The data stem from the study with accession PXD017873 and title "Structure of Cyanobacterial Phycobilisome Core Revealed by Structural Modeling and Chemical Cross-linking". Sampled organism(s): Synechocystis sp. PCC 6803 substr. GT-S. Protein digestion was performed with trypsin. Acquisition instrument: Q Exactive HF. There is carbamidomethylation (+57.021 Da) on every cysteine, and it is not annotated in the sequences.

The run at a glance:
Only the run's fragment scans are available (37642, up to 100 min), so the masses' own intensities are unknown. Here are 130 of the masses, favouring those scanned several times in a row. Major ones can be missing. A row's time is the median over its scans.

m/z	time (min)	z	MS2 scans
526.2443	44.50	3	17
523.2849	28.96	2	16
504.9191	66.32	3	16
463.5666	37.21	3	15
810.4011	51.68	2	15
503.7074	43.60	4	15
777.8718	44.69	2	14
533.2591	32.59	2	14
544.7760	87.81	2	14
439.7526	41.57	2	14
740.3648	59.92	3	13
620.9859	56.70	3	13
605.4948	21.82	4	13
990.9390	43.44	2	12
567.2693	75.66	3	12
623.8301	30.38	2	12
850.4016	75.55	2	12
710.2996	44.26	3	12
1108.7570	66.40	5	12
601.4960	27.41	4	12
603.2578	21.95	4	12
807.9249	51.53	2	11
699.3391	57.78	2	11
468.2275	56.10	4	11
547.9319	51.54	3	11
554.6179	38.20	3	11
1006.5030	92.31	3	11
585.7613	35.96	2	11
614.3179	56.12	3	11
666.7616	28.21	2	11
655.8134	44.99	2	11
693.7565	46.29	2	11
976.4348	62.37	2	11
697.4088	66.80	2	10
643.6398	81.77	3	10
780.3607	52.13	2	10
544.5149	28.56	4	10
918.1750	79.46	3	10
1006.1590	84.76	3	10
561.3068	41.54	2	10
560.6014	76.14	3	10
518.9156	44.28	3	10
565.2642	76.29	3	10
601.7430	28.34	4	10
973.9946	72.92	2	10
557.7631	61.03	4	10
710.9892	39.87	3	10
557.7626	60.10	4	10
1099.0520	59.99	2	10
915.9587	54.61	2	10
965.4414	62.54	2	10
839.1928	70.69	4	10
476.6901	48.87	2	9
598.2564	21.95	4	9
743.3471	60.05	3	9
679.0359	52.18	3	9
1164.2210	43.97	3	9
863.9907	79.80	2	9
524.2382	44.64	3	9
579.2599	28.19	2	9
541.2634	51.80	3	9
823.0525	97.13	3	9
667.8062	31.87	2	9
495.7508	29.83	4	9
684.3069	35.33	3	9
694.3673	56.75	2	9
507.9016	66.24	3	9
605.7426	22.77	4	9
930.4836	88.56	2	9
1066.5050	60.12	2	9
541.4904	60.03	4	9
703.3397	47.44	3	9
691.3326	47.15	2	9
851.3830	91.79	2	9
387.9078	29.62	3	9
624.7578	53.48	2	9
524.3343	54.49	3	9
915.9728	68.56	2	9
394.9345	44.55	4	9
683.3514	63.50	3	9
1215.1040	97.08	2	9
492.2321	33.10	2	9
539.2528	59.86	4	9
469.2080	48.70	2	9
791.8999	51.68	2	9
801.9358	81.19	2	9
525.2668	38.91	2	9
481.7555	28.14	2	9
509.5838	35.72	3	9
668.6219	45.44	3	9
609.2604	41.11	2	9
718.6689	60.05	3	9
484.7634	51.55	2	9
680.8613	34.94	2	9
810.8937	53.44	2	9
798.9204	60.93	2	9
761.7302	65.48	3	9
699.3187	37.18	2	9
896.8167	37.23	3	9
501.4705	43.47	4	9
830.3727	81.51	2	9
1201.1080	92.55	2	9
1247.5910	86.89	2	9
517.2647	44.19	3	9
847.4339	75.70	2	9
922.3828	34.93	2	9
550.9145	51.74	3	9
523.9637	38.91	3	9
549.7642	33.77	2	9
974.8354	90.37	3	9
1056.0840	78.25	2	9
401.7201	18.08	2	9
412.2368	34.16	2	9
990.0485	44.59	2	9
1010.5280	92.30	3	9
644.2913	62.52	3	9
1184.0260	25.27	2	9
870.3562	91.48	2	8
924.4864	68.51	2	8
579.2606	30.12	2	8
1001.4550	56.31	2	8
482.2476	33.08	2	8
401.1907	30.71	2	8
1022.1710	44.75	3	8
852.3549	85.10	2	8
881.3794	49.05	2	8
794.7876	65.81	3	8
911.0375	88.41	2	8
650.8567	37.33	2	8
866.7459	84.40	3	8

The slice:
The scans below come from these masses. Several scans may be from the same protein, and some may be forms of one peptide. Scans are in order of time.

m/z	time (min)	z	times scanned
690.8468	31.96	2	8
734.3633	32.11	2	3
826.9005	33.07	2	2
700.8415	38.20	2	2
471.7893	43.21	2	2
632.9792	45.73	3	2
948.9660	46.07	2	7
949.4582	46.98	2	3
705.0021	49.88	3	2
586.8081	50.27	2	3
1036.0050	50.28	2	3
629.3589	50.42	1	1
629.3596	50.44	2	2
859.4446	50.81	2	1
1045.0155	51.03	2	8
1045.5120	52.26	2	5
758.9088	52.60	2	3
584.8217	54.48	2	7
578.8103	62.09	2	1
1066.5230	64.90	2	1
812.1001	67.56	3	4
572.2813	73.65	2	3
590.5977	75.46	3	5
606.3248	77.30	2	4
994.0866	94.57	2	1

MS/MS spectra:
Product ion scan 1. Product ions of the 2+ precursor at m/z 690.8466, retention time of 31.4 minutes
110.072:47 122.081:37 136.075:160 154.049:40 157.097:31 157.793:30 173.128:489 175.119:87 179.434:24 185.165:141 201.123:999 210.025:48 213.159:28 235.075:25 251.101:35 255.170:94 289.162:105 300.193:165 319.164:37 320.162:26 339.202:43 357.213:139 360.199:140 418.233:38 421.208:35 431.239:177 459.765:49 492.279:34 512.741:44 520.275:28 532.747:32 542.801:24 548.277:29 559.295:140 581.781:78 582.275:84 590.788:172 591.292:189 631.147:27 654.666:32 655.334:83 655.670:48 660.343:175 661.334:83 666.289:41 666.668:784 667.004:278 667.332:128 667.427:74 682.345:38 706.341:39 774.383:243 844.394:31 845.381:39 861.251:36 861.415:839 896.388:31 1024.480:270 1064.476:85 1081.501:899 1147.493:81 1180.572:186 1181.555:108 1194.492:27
Proposed peptides:
#1 SLVGYSNTQAANR, probability 0.99
Source protein: Phycobilisome 8.9 kDa linker polypeptide, phycocyanin-associated, rod (cpcD, P73202)
Matched peaks: imm(Y) at 136.075 | int(VG) at 157.097 | a2 at 173.128 | y1 at 175.119 | int(LV-CO) at 185.165 | b2 at 201.123 | int(LV) at 213.159 | int(YS) at 251.101 | y2 at 289.162 | b3 at 300.193 | int(VGY) at 320.162 | b4-H2O at 339.202 | b4 at 357.213 | y3 at 360.199 | y4 at 431.239 | a5 at 492.279 | y9(2+) at 512.741 | b5 at 520.275 | y5 at 559.295 | y11-H2O(2+) at 581.781 | y11-NH3(2+) at 582.275 | y11(2+) at 590.788 | y11(2+) isotope at 591.292 | y6 at 660.343 | y7 at 774.383 | y8-NH3 at 844.394 | y8 at 861.415 | y9 at 1024.480 | y10-NH3 at 1064.476 | y10 at 1081.501 | y11 at 1180.572

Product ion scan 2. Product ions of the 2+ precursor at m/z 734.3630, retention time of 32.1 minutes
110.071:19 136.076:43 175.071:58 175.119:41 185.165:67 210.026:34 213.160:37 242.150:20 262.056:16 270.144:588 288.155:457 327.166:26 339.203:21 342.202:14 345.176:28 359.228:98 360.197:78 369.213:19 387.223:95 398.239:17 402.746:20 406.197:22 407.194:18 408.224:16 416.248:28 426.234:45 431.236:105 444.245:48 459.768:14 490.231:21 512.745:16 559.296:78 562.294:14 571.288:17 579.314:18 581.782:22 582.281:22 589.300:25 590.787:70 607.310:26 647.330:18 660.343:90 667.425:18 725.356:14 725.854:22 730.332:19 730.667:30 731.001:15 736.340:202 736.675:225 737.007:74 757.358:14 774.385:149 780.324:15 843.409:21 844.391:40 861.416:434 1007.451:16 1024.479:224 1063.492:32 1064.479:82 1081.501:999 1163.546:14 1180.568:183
Compared with scan 1, this peptide measures about 87.03 Da heavier. The peaks in common include scan 1's y6, y7, y8, y9, y9(2+), y10, y11 and y11(2+). Shifted by that mass: that scan's b2 to 288.155 (b3 here), b3 to 387.223 (b4 here), b4 to 444.245 (b5 here), b5 to 607.310 (b6 here).
Proposed peptides:
#1 SSLVGYSNTQAANR, probability 0.99
Source protein: Phycobilisome 8.9 kDa linker polypeptide, phycocyanin-associated, rod (cpcD, P73202)
Matched peaks: imm(Y) at 136.076 | b2 at 175.071 | y1 at 175.119 | int(LV-CO) at 185.165 | int(LV) at 213.160 | b3-H2O at 270.144 | b3 at 288.155 | a4 at 359.228 | y3 at 360.197 | b4-H2O at 369.213 | b4 at 387.223 | int(VGYS) at 407.194 | a5 at 416.248 | b5-H2O at 426.234 | y4 at 431.236 | b5 at 444.245 | y9(2+) at 512.745 | y5 at 559.296 | a6 at 579.314 | y11-H2O(2+) at 581.782 | y11-NH3(2+) at 582.281 | b6-H2O at 589.300 | y11(2+) at 590.787 | b6 at 607.310 | y12(2+) at 647.330 | y6 at 660.343 | prec-H2O(2+) at 725.356 | prec-NH3(2+) at 725.854 | y7-NH3 at 757.358 | y7 at 774.385 | y8-H2O at 843.409 | y8-NH3 at 844.391 | y8 at 861.416 | y9-NH3 at 1007.451 | y9 at 1024.479 | y10-H2O at 1063.492 | y10-NH3 at 1064.479 | y10 at 1081.501 | y11-NH3 at 1163.546 | y11 at 1180.568

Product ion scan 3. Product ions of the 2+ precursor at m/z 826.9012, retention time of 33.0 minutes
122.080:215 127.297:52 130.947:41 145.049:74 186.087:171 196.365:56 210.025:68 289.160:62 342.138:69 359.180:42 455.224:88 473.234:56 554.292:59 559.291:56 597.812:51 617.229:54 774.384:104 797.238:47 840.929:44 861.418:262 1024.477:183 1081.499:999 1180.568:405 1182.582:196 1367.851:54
Compared with scan 2, the neutral mass is about 185.08 Da heavier. Shared peaks include that scan's y5, y7, y8, y9, y10 and y11. Moved by the same mass: that scan's b3 to 473.234 (b5 here).
Proposed peptides:
#1 GQSSLVGYSNTQAANR, probability 0.99
Source protein: Phycobilisome 8.9 kDa linker polypeptide, phycocyanin-associated, rod (cpcD, P73202)
Matched peaks: b2 at 186.087 | y2 at 289.160 | b4-H2O at 342.138 | b5-H2O at 455.224 | b5 at 473.234 | b6-H2O at 554.292 | y5 at 559.291 | y7 at 774.384 | y8 at 861.418 | y9 at 1024.477 | y10 at 1081.499 | y11 at 1180.568

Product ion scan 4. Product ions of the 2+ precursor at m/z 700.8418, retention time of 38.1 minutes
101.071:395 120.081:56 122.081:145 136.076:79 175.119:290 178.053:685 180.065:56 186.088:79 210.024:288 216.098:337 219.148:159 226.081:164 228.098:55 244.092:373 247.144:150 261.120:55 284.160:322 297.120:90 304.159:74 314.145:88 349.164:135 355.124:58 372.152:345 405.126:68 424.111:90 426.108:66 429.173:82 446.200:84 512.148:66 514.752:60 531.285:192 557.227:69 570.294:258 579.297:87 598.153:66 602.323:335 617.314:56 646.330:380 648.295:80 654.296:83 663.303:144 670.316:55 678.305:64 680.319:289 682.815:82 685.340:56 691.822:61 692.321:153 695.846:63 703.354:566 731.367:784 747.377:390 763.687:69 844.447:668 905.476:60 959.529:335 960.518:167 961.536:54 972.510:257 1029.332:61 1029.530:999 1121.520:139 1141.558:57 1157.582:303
Proposed peptides:
#1 NEQGQIEANLER, probability 0.99
Source protein: Slr0058 protein (slr0058, Q55149)
Matched peaks: imm(Q) at 101.071 | y1 at 175.119 | int(QG) at 186.088 | a2 at 216.098 | b2-H2O at 226.081 | b2 at 244.092 | y2 at 304.159 | int(QGQ) at 314.145 | b3-NH3 at 355.124 | b3 at 372.152 | b4 at 429.173 | y4 at 531.285 | b5 at 557.227 | y10-H2O(2+) at 570.294 | y10(2+) at 579.297 | y5 at 602.323 | b6 at 670.316 | prec-NH3(2+) at 692.321 | y6 at 731.367 | y7 at 844.447 | y8 at 972.510 | y9 at 1029.530 | y10 at 1157.582

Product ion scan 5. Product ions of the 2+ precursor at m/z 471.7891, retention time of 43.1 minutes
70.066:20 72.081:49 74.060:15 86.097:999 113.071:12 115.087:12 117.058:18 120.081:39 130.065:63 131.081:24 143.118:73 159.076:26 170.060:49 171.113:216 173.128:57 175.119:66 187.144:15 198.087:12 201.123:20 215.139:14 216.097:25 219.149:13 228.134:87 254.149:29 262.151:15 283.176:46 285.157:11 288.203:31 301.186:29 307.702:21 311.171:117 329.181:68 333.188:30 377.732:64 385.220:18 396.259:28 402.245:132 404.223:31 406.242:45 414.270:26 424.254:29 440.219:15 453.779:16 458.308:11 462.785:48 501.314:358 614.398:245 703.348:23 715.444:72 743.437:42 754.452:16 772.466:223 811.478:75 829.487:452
Proposed peptides:
#1 LGGTIVNIR, probability 0.99
Source protein: Phycobilisome 8.9 kDa linker polypeptide, phycocyanin-associated, rod (cpcD, P73202)
Matched peaks: imm(V) at 72.081 | imm(T) at 74.060 | imm(L/I) at 86.097 | int(GT-CO) at 131.081 | a2 at 143.118 | int(GT) at 159.076 | b2 at 171.113 | y1 at 175.119 | int(TI-CO) at 187.144 | int(GGT-H2O) at 198.087 | int(TI) at 215.139 | int(GGT) at 216.097 | b3 at 228.134 | y2 at 288.203 | a4 at 301.186 | y5(2+) at 307.702 | b4-H2O at 311.171 | b4 at 329.181 | y7-H2O(2+) at 377.732 | y3-NH3 at 385.220 | y3 at 402.245 | y8-H2O(2+) at 406.242 | b5-H2O at 424.254 | prec-H2O(2+) at 462.785 | y4 at 501.314 | y5 at 614.398 | y6 at 715.444 | y7-H2O at 754.452 | y7 at 772.466 | y8-H2O at 811.478 | y8 at 829.487

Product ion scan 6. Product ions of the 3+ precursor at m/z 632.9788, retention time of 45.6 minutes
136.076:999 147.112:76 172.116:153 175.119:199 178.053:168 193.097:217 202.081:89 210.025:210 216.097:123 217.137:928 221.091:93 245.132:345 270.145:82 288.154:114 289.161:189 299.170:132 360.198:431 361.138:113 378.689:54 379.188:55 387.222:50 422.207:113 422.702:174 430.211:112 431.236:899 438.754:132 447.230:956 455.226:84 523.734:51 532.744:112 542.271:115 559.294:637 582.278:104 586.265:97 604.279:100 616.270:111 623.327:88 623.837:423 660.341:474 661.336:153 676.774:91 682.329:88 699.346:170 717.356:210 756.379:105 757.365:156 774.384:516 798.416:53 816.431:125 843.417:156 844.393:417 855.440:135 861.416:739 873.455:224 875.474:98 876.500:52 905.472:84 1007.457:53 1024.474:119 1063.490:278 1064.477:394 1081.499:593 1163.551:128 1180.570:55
Compared with scan 3, this peptide measures about 244.13 Da heavier. Recurring here: scan 3's y2, y5, y7, y8, y9, y10 and y11. Moved by the same mass: scan 3's b2 to 430.211 (b4 here), b5 to 717.356 (b7 here).
Proposed peptides:
#1 MLGQSSLVGYSNTQAANR, probability 0.99
Source protein: Phycobilisome 8.9 kDa linker polypeptide, phycocyanin-associated, rod (cpcD, P73202)
Matched peaks: imm(Y) at 136.076 | y1 at 175.119 | int(GY-CO) at 193.097 | int(SN) at 202.081 | int(QS) at 216.097 | a2 at 217.137 | int(GY) at 221.091 | b2 at 245.132 | int(SSL-H2O) at 270.145 | int(SSL) at 288.154 | y2 at 289.161 | int(LGQ) at 299.170 | y3 at 360.198 | y7-H2O(2+) at 378.689 | int(SSLV) at 387.222 | y8-H2O(2+) at 422.207 | y8-NH3(2+) at 422.702 | b4 at 430.211 | y4 at 431.236 | y10-NH3(2+) at 532.744 | y5-NH3 at 542.271 | y5 at 559.294 | y11-NH3(2+) at 582.278 | b6-H2O at 586.265 | b6 at 604.279 | y6 at 660.341 | y13-NH3(2+) at 682.329 | b7-H2O at 699.346 | b7 at 717.356 | y7-H2O at 756.379 | y7 at 774.384 | b8-H2O at 798.416 | b8 at 816.431 | y8-NH3 at 844.393 | b9-H2O at 855.440 | y8 at 861.416 | b9 at 873.455 | y9-NH3 at 1007.457 | y9 at 1024.474 | y10-H2O at 1063.490 | y10-NH3 at 1064.477 | y10 at 1081.499 | y11-NH3 at 1163.551 | y11 at 1180.570

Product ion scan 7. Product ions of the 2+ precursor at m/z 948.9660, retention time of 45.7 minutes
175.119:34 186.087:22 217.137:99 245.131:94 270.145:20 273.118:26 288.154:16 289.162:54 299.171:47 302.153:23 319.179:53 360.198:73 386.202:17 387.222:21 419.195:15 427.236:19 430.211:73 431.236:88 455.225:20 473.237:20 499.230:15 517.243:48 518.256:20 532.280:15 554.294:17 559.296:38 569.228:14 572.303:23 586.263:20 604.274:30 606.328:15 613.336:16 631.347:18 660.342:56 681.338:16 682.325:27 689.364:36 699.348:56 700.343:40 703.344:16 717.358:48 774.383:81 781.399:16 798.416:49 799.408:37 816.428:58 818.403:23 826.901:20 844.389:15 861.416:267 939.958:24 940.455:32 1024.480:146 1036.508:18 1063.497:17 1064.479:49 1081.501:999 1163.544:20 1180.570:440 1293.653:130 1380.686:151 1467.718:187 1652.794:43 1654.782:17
The same neutral mass as scan 6, at another charge and at about the same time. Recurring here: scan 6's y4, y5, y6, y7, y8, y9, y10 and y11.
Proposed peptides:
#1 MLGQSSLVGYSNTQAANR, probability 0.99
Source protein: Phycobilisome 8.9 kDa linker polypeptide, phycocyanin-associated, rod (cpcD, P73202)
Matched peaks: y1 at 175.119 | int(GQ) at 186.087 | a2 at 217.137 | b2 at 245.131 | int(SSL-H2O) at 270.145 | int(GQS) at 273.118 | int(SSL) at 288.154 | y2 at 289.162 | int(LGQ) at 299.171 | b3 at 302.153 | y3 at 360.198 | int(LGQS) at 386.202 | int(SSLV) at 387.222 | b4 at 430.211 | y4 at 431.236 | b5-H2O at 499.230 | b5 at 517.243 | y5 at 559.296 | b6-H2O at 586.263 | b6 at 604.274 | y6 at 660.342 | a7 at 689.364 | b7-H2O at 699.348 | b7 at 717.358 | y7 at 774.383 | b8-H2O at 798.416 | b8-NH3 at 799.408 | b8 at 816.428 | y16(2+) at 826.901 | y8-NH3 at 844.389 | y8 at 861.416 | prec-H2O(2+) at 939.958 | prec-NH3(2+) at 940.455 | y9 at 1024.480 | b10 at 1036.508 | y10-H2O at 1063.497 | y10-NH3 at 1064.479 | y10 at 1081.501 | y11-NH3 at 1163.544 | y11 at 1180.570 | y12 at 1293.653 | y13 at 1380.686 | y14 at 1467.718 | y16 at 1652.794

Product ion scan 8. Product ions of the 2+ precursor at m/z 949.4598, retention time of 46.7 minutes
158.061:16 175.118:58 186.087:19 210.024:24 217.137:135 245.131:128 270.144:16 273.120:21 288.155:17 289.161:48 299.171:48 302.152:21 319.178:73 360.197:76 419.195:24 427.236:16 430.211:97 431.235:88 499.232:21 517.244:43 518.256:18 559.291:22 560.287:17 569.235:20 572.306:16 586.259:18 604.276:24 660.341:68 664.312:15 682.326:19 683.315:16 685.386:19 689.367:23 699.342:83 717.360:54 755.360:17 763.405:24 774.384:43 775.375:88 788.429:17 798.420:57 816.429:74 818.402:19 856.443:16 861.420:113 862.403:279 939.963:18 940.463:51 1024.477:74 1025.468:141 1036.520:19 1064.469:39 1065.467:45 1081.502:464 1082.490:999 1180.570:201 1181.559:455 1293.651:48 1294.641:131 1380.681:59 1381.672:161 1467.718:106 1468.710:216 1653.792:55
Against scan 7, this peptide measures about 0.99 Da heavier. Shared peaks include that scan's b8, b10, y1, y2, y3, y4, y5 and y6. Shifted by that mass: scan 7's y7 to 775.375, y8 to 862.403, y9 to 1025.468, y10 to 1082.490, y11 to 1181.559.
Proposed peptides:
#1 MLGQSSLVGYSN[Deamidated]TQAANR, probability 0.95
Source protein: Phycobilisome 8.9 kDa linker polypeptide, phycocyanin-associated, rod (cpcD, P73202)
Matched peaks: y1 at 175.118 | int(GQ) at 186.087 | a2 at 217.137 | b2 at 245.131 | int(SSL-H2O) at 270.144 | int(GQS) at 273.120 | int(SSL) at 288.155 | y2 at 289.161 | int(LGQ) at 299.171 | b3 at 302.152 | y3 at 360.197 | b4 at 430.211 | y4 at 431.235 | b5-H2O at 499.232 | b5 at 517.244 | y5 at 559.291 | b6-H2O at 586.259 | b6 at 604.276 | y6 at 660.341 | y13-H2O(2+) at 682.326 | a7 at 689.367 | b7-H2O at 699.342 | b7 at 717.360 | y7 at 775.375 | a8 at 788.429 | b8-H2O at 798.420 | b8 at 816.429 | y16-H2O(2+) at 818.402 | y8 at 862.403 | prec-H2O(2+) at 940.463 | y9 at 1025.468 | b10 at 1036.520 | y10-H2O at 1064.469 | y10-NH3 at 1065.467 | y10 at 1082.490 | y11 at 1181.559 | y12 at 1294.641 | y13 at 1381.672 | y14 at 1468.710 | y16 at 1653.792

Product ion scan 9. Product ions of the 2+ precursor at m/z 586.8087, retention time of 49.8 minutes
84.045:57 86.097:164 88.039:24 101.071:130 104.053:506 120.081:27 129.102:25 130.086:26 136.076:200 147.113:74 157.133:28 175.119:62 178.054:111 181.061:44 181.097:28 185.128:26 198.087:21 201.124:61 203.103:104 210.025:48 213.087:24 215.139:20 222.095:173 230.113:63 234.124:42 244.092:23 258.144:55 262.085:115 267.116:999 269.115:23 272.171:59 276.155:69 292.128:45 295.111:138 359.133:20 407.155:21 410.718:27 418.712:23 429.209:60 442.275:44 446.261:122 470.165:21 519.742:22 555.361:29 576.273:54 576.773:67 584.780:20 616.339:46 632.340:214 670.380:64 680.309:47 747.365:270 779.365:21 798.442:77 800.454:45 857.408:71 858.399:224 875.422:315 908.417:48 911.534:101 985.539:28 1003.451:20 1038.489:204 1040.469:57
Proposed peptides:
#1 NM[Oxidation]LQDLGLPR, probability 0.99
Source protein: Slr0058 protein (slr0058, Q55149)
Matched peaks: imm(Q-NH3) at 84.045 | imm(L/I) at 86.097 | imm(D) at 88.039 | imm(Q) at 101.071 | imm(M) at 104.053 | y1 at 175.119 | b2-CH4SO at 198.087 | b2 at 262.085 | y2 at 272.171 | y4 at 442.275 | y5 at 555.361 | y6 at 670.380 | y7 at 798.442 | y8 at 911.534
Likely also present: MYQDWGLEK (2+, m/z 585.27): y1 at 147.113 | y2 at 276.155 | b2 at 295.111 | y4 at 446.261 | y5 at 632.340 | y6 at 747.365 | y7 at 875.422 | y8 at 1038.489

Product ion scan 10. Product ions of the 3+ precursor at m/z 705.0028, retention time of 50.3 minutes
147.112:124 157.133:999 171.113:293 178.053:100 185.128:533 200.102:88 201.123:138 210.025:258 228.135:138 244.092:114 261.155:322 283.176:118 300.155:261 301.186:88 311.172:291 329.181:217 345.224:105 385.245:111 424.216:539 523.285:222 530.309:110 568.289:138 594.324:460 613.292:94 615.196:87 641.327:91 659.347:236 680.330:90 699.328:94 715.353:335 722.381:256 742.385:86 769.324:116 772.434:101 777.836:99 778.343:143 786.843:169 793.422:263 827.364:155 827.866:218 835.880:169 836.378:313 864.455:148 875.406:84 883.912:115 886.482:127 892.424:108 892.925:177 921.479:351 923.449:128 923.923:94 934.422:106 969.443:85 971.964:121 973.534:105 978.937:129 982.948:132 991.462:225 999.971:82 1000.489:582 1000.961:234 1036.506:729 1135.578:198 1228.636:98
Proposed peptides:
#1 LGGTIVNIRPYQADSNEQN, carrying an aluminium ion in place of three protons (+23.958 Da) at an undetermined site, probability 0.40
Source protein: Phycobilisome 8.9 kDa linker polypeptide, phycocyanin-associated, rod (cpcD, P73202), if the peptide is right
Matched peaks: b2 at 171.113 | b3 at 228.135 | y2-NH3 at 244.092 | a4 at 301.186 | b4-H2O at 311.172 | b4 at 329.181 | int(IRPY) at 530.309 | y5 at 615.196 | prec-NH3(3+) at 699.328 | y13-H2O(2+) at 777.836 | y13-H2O(2+) isotope at 778.343 | y13(2+) at 786.843 | b15(2+) at 793.422 | y14-H2O(2+) at 827.364 | y14-NH3(2+) at 827.866 | y14(2+) at 836.378 | y15-H2O(2+) at 883.912 | y15(2+) at 892.925 | y16-H2O(2+) at 934.422 | y17(2+) at 971.964 | y18-H2O(2+) at 991.462

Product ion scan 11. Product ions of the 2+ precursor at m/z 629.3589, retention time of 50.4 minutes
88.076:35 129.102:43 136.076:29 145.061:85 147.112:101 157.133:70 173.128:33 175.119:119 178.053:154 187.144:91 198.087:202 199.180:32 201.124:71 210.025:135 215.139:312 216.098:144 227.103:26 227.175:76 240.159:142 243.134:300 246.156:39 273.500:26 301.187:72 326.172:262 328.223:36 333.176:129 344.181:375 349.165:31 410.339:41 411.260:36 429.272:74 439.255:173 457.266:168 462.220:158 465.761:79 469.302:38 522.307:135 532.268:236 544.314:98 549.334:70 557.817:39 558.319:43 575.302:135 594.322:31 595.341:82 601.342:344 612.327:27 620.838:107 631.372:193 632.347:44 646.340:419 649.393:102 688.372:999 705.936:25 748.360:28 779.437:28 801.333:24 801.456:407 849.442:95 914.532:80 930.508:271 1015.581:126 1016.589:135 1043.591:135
Proposed peptides:
#1 LETLISGGGALAR, probability 0.99
Source protein: Long-chain-fatty-acid CoA ligase (slr1609, P73004)
Matched peaks: int(SG) at 145.061 | int(IS-CO) at 173.128 | y1 at 175.119 | int(LI-CO) at 199.180 | int(IS) at 201.124 | a2 at 215.139 | int(LI) at 227.175 | b2 at 243.134 | y2 at 246.156 | b3-H2O at 326.172 | int(TLI) at 328.223 | b3 at 344.181 | a4 at 429.272 | b4-H2O at 439.255 | b4 at 457.266 | y6 at 544.314 | y7 at 601.342 | y8 at 688.372 | y9 at 801.456 | y10 at 914.532 | y11 at 1015.581 | y11 isotope at 1016.589

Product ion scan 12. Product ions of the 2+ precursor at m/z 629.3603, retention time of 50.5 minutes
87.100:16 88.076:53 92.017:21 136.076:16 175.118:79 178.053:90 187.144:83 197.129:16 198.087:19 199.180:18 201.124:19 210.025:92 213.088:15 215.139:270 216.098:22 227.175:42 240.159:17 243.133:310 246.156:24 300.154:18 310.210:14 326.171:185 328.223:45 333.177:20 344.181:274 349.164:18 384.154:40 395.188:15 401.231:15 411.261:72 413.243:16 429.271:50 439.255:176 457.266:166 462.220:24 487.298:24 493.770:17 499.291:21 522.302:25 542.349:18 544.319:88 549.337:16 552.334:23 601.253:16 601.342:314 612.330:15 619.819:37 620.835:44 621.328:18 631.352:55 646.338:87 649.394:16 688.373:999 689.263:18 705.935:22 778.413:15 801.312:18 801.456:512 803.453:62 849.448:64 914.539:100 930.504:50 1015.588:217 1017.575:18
The same precursor as scan 11 and at about the same time. Shared peaks include that scan's y1, y2, y6, y7, y8, y9, y10 and y11.
Proposed peptides:
#1 LETLISGGGALAR, probability 0.99
Source protein: Long-chain-fatty-acid CoA ligase (slr1609, P73004)
Matched peaks: y1 at 175.118 | int(LI-CO) at 199.180 | int(IS) at 201.124 | a2 at 215.139 | int(LI) at 227.175 | b2 at 243.133 | y2 at 246.156 | int(TLI-H2O) at 310.210 | b3-H2O at 326.171 | int(TLI) at 328.223 | b3 at 344.181 | y9(2+) at 401.231 | a4 at 429.271 | b4-H2O at 439.255 | b4 at 457.266 | y5 at 487.298 | y11-H2O(2+) at 499.291 | y6 at 544.319 | b5-H2O at 552.334 | y7 at 601.342 | y8 at 688.373 | y9 at 801.456 | y10 at 914.539 | y11 at 1015.588

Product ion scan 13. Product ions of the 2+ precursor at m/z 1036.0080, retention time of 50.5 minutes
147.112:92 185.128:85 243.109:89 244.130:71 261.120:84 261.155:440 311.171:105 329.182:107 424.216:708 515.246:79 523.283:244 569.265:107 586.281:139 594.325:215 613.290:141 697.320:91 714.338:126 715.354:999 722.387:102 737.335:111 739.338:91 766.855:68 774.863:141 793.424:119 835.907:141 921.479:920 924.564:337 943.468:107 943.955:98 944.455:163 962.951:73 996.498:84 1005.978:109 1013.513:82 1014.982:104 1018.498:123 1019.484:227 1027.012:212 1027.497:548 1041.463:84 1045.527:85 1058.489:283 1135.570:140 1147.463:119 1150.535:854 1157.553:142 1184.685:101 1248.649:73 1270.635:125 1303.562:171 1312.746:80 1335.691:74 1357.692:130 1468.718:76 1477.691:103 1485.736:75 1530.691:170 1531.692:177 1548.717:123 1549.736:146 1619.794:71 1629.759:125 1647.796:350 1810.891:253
Proposed peptides:
#1 LGGTIVNIRPYQADSNE[Dehydrated]QN, probability 0.20
#2 LGGTIVNIRPYQAD[Dehydrated]SNEQN, probability 0.15
#3 LGGTIVNIRPYQADS[Dehydrated]NEQN, probability 0.05
The fragments leave the site open.
Source protein: Phycobilisome 8.9 kDa linker polypeptide, phycocyanin-associated, rod (cpcD, P73202), if the peptide is right
Matched peaks under the best match: y2-H2O at 243.109 | y2 at 261.120 | b4-H2O at 311.171 | b4 at 329.182 | b15(2+) at 793.424 | b9 at 924.564 | prec-H2O(2+) at 1027.012 | prec-NH3(2+) at 1027.497 | y10 at 1147.463 | b11 at 1184.685 | y11 at 1303.562 | b12 at 1312.746 | y13 at 1530.691 | y13 isotope at 1531.692 | y14 at 1629.759 | b17 at 1810.891

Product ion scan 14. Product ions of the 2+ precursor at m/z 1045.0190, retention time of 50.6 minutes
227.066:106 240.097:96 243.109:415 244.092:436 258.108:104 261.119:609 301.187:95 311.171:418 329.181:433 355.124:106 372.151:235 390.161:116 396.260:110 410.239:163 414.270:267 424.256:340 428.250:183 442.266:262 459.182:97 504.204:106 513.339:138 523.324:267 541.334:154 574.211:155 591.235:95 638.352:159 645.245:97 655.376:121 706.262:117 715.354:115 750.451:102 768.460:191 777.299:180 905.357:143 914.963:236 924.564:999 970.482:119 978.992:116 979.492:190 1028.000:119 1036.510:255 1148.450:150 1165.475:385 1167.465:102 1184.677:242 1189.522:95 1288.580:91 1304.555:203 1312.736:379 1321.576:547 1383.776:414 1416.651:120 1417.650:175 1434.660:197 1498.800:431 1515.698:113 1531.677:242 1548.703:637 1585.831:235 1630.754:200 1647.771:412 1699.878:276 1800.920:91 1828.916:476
Relative to scan 5, this peptide measures about 1146.46 Da heavier. Shared peaks include scan 5's b4. Shifted by that mass: that scan's y1 to 1321.576 (y11 here), y2 to 1434.660 (y12 here), y3 to 1548.703 (y13 here), y4 to 1647.771 (y14 here).
Proposed peptides:
#1 LGGTIVNIRPYQADSNEQN, probability 0.99
Source protein: Phycobilisome 8.9 kDa linker polypeptide, phycocyanin-associated, rod (cpcD, P73202)
Matched peaks: int(EQ-H2O) at 240.097 | y2-H2O at 243.109 | y2-NH3 at 244.092 | int(EQ) at 258.108 | y2 at 261.119 | a4 at 301.187 | b4-H2O at 311.171 | b4 at 329.181 | y3-H2O at 372.151 | y3 at 390.161 | a5 at 414.270 | b5-H2O at 424.256 | int(TIVN) at 428.250 | b5 at 442.266 | int(SNEQ) at 459.182 | y4 at 504.204 | a6 at 513.339 | b6-H2O at 523.324 | b6 at 541.334 | y5-NH3 at 574.211 | y5 at 591.235 | b7-NH3 at 638.352 | b7 at 655.376 | y6 at 706.262 | b8-H2O at 750.451 | b8 at 768.460 | y7 at 777.299 | y8 at 905.357 | b17(2+) at 914.963 | b9 at 924.564 | b18-NH3(2+) at 970.482 | b18(2+) at 978.992 | b18(2+) isotope at 979.492 | prec-NH3(2+) at 1036.510 | y10-NH3 at 1148.450 | y10 at 1165.475 | b11 at 1184.677 | y11-NH3 at 1304.555 | b12 at 1312.736 | y11 at 1321.576 | b13 at 1383.776 | y12-H2O at 1416.651 | y12-H2O isotope at 1417.650 | y12 at 1434.660 | b14 at 1498.800 | y13-NH3 at 1531.677 | y13 at 1548.703 | b15 at 1585.831 | y14-NH3 at 1630.754 | y14 at 1647.771 | b16 at 1699.878 | a17 at 1800.920 | b17 at 1828.916

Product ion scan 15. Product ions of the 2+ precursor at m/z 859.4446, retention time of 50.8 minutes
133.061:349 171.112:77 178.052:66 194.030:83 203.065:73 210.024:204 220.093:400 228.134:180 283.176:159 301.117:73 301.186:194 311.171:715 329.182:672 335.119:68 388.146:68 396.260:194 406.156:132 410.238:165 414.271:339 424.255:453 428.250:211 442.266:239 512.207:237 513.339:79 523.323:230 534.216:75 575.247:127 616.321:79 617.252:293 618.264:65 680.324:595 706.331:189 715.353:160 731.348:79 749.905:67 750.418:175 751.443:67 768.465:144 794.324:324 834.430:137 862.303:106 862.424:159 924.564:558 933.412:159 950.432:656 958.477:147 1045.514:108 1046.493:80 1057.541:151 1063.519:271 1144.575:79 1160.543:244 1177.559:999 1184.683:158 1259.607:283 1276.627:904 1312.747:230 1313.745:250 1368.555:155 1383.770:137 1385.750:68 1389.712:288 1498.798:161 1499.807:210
Compared with scan 14, the neutral mass is about 371.15 Da lighter. The peaks in common include scan 14's b4, b5, b8, b9, b11, b12, b13 and b14. Shifted by that mass: scan 14's y4 to 133.061 (y1 here), y5 to 220.093 (y2 here), y6 to 335.119 (y3 here), y7 to 406.156 (y4 here), y8 to 534.216 (y5 here).
Proposed peptides:
#1 LGGTIVNIRPYQADSN, probability 0.99
Source protein: Phycobilisome 8.9 kDa linker polypeptide, phycocyanin-associated, rod (cpcD, P73202)
Matched peaks: y1 at 133.061 | b2 at 171.112 | y2-NH3 at 203.065 | y2 at 220.093 | b3 at 228.134 | a4 at 301.186 | b4-H2O at 311.171 | b4 at 329.182 | y3 at 335.119 | y4-H2O at 388.146 | y4 at 406.156 | a5 at 414.271 | b5-H2O at 424.255 | int(TIVN) at 428.250 | b5 at 442.266 | b6-H2O at 523.323 | y5 at 534.216 | int(PYQAD) at 575.247 | b14(2+) at 749.905 | b8 at 768.465 | y7 at 794.324 | b9 at 924.564 | y8-NH3 at 933.412 | y8 at 950.432 | y9-H2O at 1045.514 | y9-NH3 at 1046.493 | y9 at 1063.519 | y10-NH3 at 1160.543 | y10 at 1177.559 | b11 at 1184.683 | y11-NH3 at 1259.607 | y11 at 1276.627 | b12 at 1312.747 | b12 isotope at 1313.745 | b13 at 1383.770 | y12 at 1389.712 | b14 at 1498.798 | b14 isotope at 1499.807

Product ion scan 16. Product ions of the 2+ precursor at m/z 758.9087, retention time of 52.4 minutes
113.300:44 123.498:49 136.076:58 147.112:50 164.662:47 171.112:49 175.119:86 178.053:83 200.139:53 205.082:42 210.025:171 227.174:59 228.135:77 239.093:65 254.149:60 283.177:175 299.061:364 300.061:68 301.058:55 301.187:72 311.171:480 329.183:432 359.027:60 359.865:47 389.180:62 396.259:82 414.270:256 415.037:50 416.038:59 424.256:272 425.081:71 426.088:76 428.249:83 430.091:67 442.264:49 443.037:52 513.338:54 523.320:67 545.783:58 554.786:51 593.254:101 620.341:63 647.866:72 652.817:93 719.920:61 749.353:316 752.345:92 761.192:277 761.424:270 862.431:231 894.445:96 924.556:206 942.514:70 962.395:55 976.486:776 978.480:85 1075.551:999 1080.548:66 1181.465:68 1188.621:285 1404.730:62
Against scan 15, this peptide measures about 201.07 Da lighter. The peaks in common include scan 15's b2, b3, b4, b5 and b9. Shifted by that mass: that scan's y4 to 205.082 (y2 here), y7 to 593.254 (y5 here), y8 to 749.353 (y6 here), y9 to 862.431 (y7 here), y10 to 976.486 (y8 here).
Proposed peptides:
#1 LGGTIVNIRPYQAD, probability 0.99
Source protein: Phycobilisome 8.9 kDa linker polypeptide, phycocyanin-associated, rod (cpcD, P73202)
Matched peaks: imm(Y) at 136.076 | b2 at 171.112 | a3 at 200.139 | y2 at 205.082 | b3 at 228.135 | a4 at 301.187 | b4-H2O at 311.171 | b4 at 329.183 | int(PYQ) at 389.180 | a5 at 414.270 | b5-H2O at 424.256 | int(TIVN) at 428.249 | b5 at 442.264 | b6-H2O at 523.320 | y5 at 593.254 | b12-H2O(2+) at 647.866 | y6 at 749.353 | y7 at 862.431 | b9 at 924.556 | y8 at 976.486 | y9 at 1075.551 | y10 at 1188.621

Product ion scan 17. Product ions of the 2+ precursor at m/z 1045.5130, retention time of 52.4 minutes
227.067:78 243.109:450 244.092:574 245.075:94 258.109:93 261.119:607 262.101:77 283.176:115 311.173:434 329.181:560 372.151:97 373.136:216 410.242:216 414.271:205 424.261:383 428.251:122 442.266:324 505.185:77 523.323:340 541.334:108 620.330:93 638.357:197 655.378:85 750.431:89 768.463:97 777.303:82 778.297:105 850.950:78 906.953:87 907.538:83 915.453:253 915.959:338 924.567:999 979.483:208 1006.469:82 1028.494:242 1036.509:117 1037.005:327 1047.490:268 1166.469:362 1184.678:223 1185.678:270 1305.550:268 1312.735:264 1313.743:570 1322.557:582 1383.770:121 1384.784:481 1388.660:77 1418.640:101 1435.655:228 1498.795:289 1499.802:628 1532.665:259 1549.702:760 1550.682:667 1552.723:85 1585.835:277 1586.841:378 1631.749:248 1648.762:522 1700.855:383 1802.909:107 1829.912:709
Compared with scan 14, this peptide measures about 0.99 Da heavier. Recurring here: scan 14's b8, b9, b11, b12, b13, b14, b15 and y2. Shifted by that mass, divided by the ion's charge: that scan's b16 to 1700.855, b17 to 1829.912, b17(2+) to 915.453, b18(2+) to 979.483, y4 to 505.185.
Proposed peptides:
#1 LGGTIVNIRPYQADSN[Deamidated]EQN, probability 0.99
Source protein: Phycobilisome 8.9 kDa linker polypeptide, phycocyanin-associated, rod (cpcD, P73202)
Matched peaks: int(N[Deamidated]E-H2O) at 227.067 | y2-H2O at 243.109 | y2-NH3 at 244.092 | int(N[Deamidated]E) at 245.075 | int(EQ) at 258.109 | y2 at 261.119 | b4-H2O at 311.173 | b4 at 329.181 | y3-H2O at 372.151 | y3-NH3 at 373.136 | a5 at 414.271 | b5-H2O at 424.261 | int(TIVN) at 428.251 | b5 at 442.266 | y4 at 505.185 | b6-H2O at 523.323 | b6 at 541.334 | b7-NH3 at 638.357 | b7 at 655.378 | b8 at 768.463 | y7 at 778.297 | b16(2+) at 850.950 | b17-NH3(2+) at 906.953 | b9-NH3 at 907.538 | b17(2+) at 915.453 | b17(2+) isotope at 915.959 | b9 at 924.567 | b18(2+) at 979.483 | prec-H2O(2+) at 1036.509 | prec-NH3(2+) at 1037.005 | y10 at 1166.469 | b11 at 1184.678 | b11 isotope at 1185.678 | y11-NH3 at 1305.550 | b12 at 1312.735 | y11 at 1322.557 | b13 at 1383.770 | y12-NH3 at 1418.640 | y12 at 1435.655 | b14 at 1498.795 | y13-NH3 at 1532.665 | y13 at 1549.702 | b15 at 1585.835 | b15 isotope at 1586.841 | y14-NH3 at 1631.749 | y14 at 1648.762 | b16 at 1700.855 | b17 at 1829.912

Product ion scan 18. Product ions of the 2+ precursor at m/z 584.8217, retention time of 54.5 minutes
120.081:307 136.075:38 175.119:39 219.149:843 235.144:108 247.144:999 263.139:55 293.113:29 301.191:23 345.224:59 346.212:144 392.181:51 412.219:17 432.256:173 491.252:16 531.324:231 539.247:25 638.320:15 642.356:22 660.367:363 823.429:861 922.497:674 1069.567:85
Proposed peptides:
#1 VFVYEVSGLR, probability 0.99
Source protein: Phycobilisome 8.9 kDa linker polypeptide, phycocyanin-associated, rod (cpcD, P73202)
Matched peaks: imm(F) at 120.081 | imm(Y) at 136.075 | y1 at 175.119 | a2 at 219.149 | int(VY-CO) at 235.144 | b2 at 247.144 | int(VY) at 263.139 | int(YE) at 293.113 | y3 at 345.224 | b3 at 346.212 | int(VYE) at 392.181 | y7(2+) at 412.219 | y4 at 432.256 | int(VYEV) at 491.252 | y5 at 531.324 | int(FVYE) at 539.247 | b5 at 638.320 | y6-H2O at 642.356 | y6 at 660.367 | y7 at 823.429 | y8 at 922.497 | y9 at 1069.567

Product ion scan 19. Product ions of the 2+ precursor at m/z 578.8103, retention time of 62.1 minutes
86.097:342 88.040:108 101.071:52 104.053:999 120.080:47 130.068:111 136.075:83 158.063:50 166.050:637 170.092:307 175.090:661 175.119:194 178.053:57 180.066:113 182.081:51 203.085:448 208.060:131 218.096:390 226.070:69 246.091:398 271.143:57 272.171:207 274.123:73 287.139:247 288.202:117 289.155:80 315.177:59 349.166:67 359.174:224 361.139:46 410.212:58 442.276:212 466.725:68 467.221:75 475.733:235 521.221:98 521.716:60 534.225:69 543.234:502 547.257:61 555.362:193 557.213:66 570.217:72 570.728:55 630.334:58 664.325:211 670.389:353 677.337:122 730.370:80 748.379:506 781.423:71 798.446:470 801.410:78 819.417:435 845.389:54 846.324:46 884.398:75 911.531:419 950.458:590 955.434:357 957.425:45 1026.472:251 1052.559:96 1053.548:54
Relative to scan 9, this peptide measures about 16.00 Da lighter. Shared peaks include that scan's y1, y2, y4, y5, y6, y7 and y8. Shifted by that mass: scan 9's b2 to 246.091.
Proposed peptides:
#1 NMLQDLGLPR, probability 0.99
Source protein: Slr0058 protein (slr0058, Q55149)
Matched peaks: imm(L/I) at 86.097 | imm(D) at 88.040 | imm(Q) at 101.071 | imm(M) at 104.053 | y1 at 175.119 | a2 at 218.096 | b2 at 246.091 | y2 at 272.171 | b3 at 359.174 | y4 at 442.276 | y5 at 555.362 | y6 at 670.389 | y7-NH3 at 781.423 | y7 at 798.446 | y8 at 911.531

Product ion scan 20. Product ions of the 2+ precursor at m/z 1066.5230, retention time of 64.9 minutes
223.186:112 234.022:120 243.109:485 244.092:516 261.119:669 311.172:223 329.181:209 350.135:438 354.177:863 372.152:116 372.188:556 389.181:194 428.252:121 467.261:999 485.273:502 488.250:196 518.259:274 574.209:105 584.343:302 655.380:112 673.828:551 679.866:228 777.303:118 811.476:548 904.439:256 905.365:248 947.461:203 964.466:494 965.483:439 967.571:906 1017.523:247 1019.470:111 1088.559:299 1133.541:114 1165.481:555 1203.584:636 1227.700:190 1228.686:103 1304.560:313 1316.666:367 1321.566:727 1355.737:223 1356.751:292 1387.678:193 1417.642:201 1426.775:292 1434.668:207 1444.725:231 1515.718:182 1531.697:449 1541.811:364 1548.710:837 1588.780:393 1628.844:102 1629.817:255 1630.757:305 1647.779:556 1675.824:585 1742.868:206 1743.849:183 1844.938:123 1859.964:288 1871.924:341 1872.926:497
Against scan 14, this peptide measures about 43.01 Da heavier. Shared peaks include that scan's y2, y7, y8, y10, y11, y12, y13 and y14. Moved by the same mass: that scan's b4 to 372.188, b5 to 485.273, b6 to 584.343, b8 to 811.476, b9 to 967.571.
Proposed peptides:
#1 [Carbamyl]-LGGTIVNIRPYQADSNEQN, probability 0.80
Source protein: Phycobilisome 8.9 kDa linker polypeptide, phycocyanin-associated, rod (cpcD, P73202), if the peptide is right
Matched peaks: y2-H2O at 243.109 | y2-NH3 at 244.092 | y2 at 261.119 | int(GGTI) at 329.181 | b4-H2O at 354.177 | y3-H2O at 372.152 | b4 at 372.188 | int(PYQ) at 389.181 | int(TIVN) at 428.252 | b5-H2O at 467.261 | b5 at 485.273 | y5-NH3 at 574.209 | b6 at 584.343 | y7 at 777.303 | b8 at 811.476 | y8 at 905.365 | b9 at 967.571 | y10 at 1165.481 | b11 at 1227.700 | y11-NH3 at 1304.560 | y11 at 1321.566 | b12 at 1355.737 | b12 isotope at 1356.751 | y12-NH3 at 1417.642 | b13 at 1426.775 | y12 at 1434.668 | y13-NH3 at 1531.697 | b14 at 1541.811 | y13 at 1548.710 | b15 at 1628.844 | y14-NH3 at 1630.757 | y14 at 1647.779 | b16 at 1742.868 | y15-NH3 at 1743.849 | b17 at 1871.924 | b17 isotope at 1872.926

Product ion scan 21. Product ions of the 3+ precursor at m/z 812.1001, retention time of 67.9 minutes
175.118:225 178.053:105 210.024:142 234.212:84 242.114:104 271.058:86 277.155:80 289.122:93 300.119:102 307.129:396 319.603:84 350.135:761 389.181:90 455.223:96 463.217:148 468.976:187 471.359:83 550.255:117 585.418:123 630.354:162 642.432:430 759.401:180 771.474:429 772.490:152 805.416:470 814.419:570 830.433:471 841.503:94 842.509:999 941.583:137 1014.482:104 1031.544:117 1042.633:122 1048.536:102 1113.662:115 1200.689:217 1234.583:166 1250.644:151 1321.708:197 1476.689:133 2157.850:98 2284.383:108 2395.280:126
Proposed peptides: none found

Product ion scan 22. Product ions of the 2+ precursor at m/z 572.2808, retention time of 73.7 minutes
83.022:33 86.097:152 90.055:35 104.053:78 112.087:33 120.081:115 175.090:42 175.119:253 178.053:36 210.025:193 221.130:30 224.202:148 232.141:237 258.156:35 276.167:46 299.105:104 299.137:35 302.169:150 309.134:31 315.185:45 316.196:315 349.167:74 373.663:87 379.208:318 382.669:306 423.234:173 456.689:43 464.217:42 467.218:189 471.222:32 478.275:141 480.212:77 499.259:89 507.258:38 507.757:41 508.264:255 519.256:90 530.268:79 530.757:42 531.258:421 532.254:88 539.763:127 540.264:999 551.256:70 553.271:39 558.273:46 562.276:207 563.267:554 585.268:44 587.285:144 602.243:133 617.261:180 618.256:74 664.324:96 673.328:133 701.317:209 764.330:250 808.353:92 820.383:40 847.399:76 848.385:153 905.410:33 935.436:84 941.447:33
Proposed peptides: unidentified

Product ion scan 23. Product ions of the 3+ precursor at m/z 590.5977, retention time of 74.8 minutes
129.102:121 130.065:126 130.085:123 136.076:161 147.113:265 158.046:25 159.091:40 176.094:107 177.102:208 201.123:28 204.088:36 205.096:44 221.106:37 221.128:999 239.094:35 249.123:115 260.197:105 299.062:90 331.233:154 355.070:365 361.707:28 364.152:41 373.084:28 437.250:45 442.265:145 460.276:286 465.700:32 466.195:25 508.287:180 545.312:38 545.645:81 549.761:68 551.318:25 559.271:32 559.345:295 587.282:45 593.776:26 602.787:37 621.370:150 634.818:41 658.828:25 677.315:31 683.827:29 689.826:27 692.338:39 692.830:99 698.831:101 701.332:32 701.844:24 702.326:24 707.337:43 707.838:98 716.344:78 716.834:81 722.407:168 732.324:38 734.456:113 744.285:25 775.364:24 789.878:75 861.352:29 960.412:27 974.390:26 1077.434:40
Proposed peptides: not identified

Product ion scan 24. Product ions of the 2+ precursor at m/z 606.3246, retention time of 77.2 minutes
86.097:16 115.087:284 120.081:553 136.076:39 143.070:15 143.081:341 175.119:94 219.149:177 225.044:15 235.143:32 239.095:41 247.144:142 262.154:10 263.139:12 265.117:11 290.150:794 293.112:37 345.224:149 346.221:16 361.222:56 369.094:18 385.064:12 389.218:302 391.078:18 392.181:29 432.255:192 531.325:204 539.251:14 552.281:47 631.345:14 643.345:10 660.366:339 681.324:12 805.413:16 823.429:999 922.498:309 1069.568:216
Compared with scan 18, the neutral mass is about 43.01 Da heavier. Shared peaks include that scan's y1, y3, y4, y5, y6, y7, y8 and y9. Shifted by that mass: scan 18's b2 to 290.150, b3 to 389.218, b5 to 681.324.
Proposed peptides:
#1 [Carbamyl]-VFVYEVSGLR, probability 0.90
Source protein: Phycobilisome 8.9 kDa linker polypeptide, phycocyanin-associated, rod (cpcD, P73202)
Matched peaks: imm(L/I) at 86.097 | a1 at 115.087 | imm(F) at 120.081 | imm(Y) at 136.076 | b1 at 143.081 | y1 at 175.119 | int(FV-CO) at 219.149 | int(VY-CO) at 235.143 | int(FV) at 247.144 | a2 at 262.154 | int(VY) at 263.139 | int(YE-CO) at 265.117 | b2 at 290.150 | int(YE) at 293.112 | y3 at 345.224 | a3 at 361.222 | b3 at 389.218 | int(VYE) at 392.181 | y4 at 432.255 | y5 at 531.325 | int(FVYE) at 539.251 | b4 at 552.281 | y6-NH3 at 643.345 | y6 at 660.366 | b5 at 681.324 | y7-H2O at 805.413 | y7 at 823.429 | y8 at 922.498 | y9 at 1069.568

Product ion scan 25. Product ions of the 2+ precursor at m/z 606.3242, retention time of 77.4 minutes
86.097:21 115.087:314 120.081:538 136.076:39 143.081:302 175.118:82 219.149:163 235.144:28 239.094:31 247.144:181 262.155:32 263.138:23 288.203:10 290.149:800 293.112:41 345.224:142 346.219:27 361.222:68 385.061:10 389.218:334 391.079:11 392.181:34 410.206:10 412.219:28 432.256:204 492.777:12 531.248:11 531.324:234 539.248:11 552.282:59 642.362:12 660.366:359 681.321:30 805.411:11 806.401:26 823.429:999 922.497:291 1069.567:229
The same precursor as scan 24 and at about the same time. Recurring here: scan 24's y1, y3, y4, y5, y6, y7, y8 and y9.
Proposed peptides:
#1 [Carbamyl]-VFVYEVSGLR, probability 0.90
Source protein: Phycobilisome 8.9 kDa linker polypeptide, phycocyanin-associated, rod (cpcD, P73202)
Matched peaks: imm(L/I) at 86.097 | a1 at 115.087 | imm(F) at 120.081 | imm(Y) at 136.076 | b1 at 143.081 | y1 at 175.118 | int(FV-CO) at 219.149 | int(VY-CO) at 235.144 | int(FV) at 247.144 | a2 at 262.155 | int(VY) at 263.138 | y2 at 288.203 | b2 at 290.149 | int(YE) at 293.112 | y3 at 345.224 | a3 at 361.222 | b3 at 389.218 | int(VYE) at 392.181 | int(FVY) at 410.206 | y7(2+) at 412.219 | y4 at 432.256 | y5 at 531.324 | int(FVYE) at 539.248 | b4 at 552.282 | y6-H2O at 642.362 | y6 at 660.366 | b5 at 681.321 | y7-NH3 at 806.401 | y7 at 823.429 | y8 at 922.497 | y9 at 1069.567

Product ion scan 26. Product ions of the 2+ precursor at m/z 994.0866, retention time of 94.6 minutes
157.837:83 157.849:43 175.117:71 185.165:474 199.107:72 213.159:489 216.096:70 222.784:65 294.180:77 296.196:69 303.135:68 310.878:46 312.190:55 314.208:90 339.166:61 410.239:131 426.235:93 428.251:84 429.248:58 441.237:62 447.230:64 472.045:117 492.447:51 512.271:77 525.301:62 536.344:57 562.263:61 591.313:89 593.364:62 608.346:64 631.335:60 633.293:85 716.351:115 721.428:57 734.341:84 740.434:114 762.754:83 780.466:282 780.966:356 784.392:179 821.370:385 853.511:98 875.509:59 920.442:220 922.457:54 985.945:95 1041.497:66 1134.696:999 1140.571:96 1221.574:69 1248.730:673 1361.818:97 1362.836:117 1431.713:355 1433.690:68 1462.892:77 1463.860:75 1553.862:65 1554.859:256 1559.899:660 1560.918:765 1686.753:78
Proposed peptides:
#1 VITNPTLNPAIIFGYLLK, probability 0.99
Source protein: Photosystem II CP43 reaction center protein (psbC, P09193)
Matched peaks: a2 at 185.165 | int(PT) at 199.107 | b2 at 213.159 | int(TN) at 216.096 | int(PTL-H2O) at 294.180 | b3-H2O at 296.196 | int(PTL) at 312.190 | b3 at 314.208 | b4-H2O at 410.239 | int(ITNP) at 426.235 | b4 at 428.251 | b5 at 525.301 | y4 at 536.344 | y5 at 593.364 | b6-H2O at 608.346 | b7-H2O at 721.428 | y6 at 740.434 | y14(2+) at 780.466 | y14(2+) isotope at 780.966 | y7 at 853.511 | y10 at 1134.696 | y11 at 1248.730 | y12 at 1361.818 | y13 at 1462.892 | y14 at 1559.899

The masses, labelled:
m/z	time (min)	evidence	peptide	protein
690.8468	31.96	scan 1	SLVGYSNTQAANR	cpcD
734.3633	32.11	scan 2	SSLVGYSNTQAANR	cpcD
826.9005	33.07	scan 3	GQSSLVGYSNTQAANR	cpcD
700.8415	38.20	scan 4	NEQGQIEANLER	Slr0058 protein (Q55149)
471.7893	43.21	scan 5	LGGTIVNIR	cpcD
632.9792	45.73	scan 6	MLGQSSLVGYSNTQAANR	cpcD
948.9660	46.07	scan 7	MLGQSSLVGYSNTQAANR	cpcD
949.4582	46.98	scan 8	MLGQSSLVGYSN[Deamidated]TQAANR	cpcD
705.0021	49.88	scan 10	LGGTIVNIRPYQADSNEQN with an aluminium ion in place of three protons (+23.958 Da) (unlocalised) (only a guess)	cpcD, if the peptide is right
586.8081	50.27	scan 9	NM[Oxidation]LQDLGLPR	Slr0058 protein (Q55149)
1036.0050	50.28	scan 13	LGGTIVNIRPYQADSNE[Dehydrated]QN (only a guess)	cpcD, if the peptide is right
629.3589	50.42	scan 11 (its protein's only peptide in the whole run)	LETLISGGGALAR	Long-chain-fatty-acid CoA ligase (P73004) (rests on one peptide)
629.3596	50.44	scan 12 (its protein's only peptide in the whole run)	LETLISGGGALAR	Long-chain-fatty-acid CoA ligase (P73004) (rests on one peptide)
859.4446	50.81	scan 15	LGGTIVNIRPYQADSN	cpcD
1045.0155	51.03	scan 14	LGGTIVNIRPYQADSNEQN	cpcD
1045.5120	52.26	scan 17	LGGTIVNIRPYQADSN[Deamidated]EQN	cpcD
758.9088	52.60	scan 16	LGGTIVNIRPYQAD	cpcD
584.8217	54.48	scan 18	VFVYEVSGLR	cpcD
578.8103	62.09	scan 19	NMLQDLGLPR	Slr0058 protein (Q55149)
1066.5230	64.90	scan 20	[Carbamyl]-LGGTIVNIRPYQADSNEQN (uncertain)	cpcD, if the peptide is right
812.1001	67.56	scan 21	not assigned	-
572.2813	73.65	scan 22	not assigned	-
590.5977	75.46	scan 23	not assigned	-
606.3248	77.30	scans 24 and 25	[Carbamyl]-VFVYEVSGLR	cpcD
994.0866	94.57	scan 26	VITNPTLNPAIIFGYLLK	psbC

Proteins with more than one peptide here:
- Scans 1, 2, 3, 5, 6, 7, 8, 14, 15, 16, 17, 18, 24 and 25: 9 peptides of Phycobilisome 8.9 kDa linker polypeptide, phycocyanin-associated, rod (cpcD, P73202). These scans cover residues 1-28 and 65-83 of its 83 residues. Scans 10, 13 and 20 may belong here too.
- Scans 4, 9 and 19: 2 peptides of Slr0058 protein (slr0058, Q55149). These scans cover residues 91-102 and 106-115 of its 142 residues.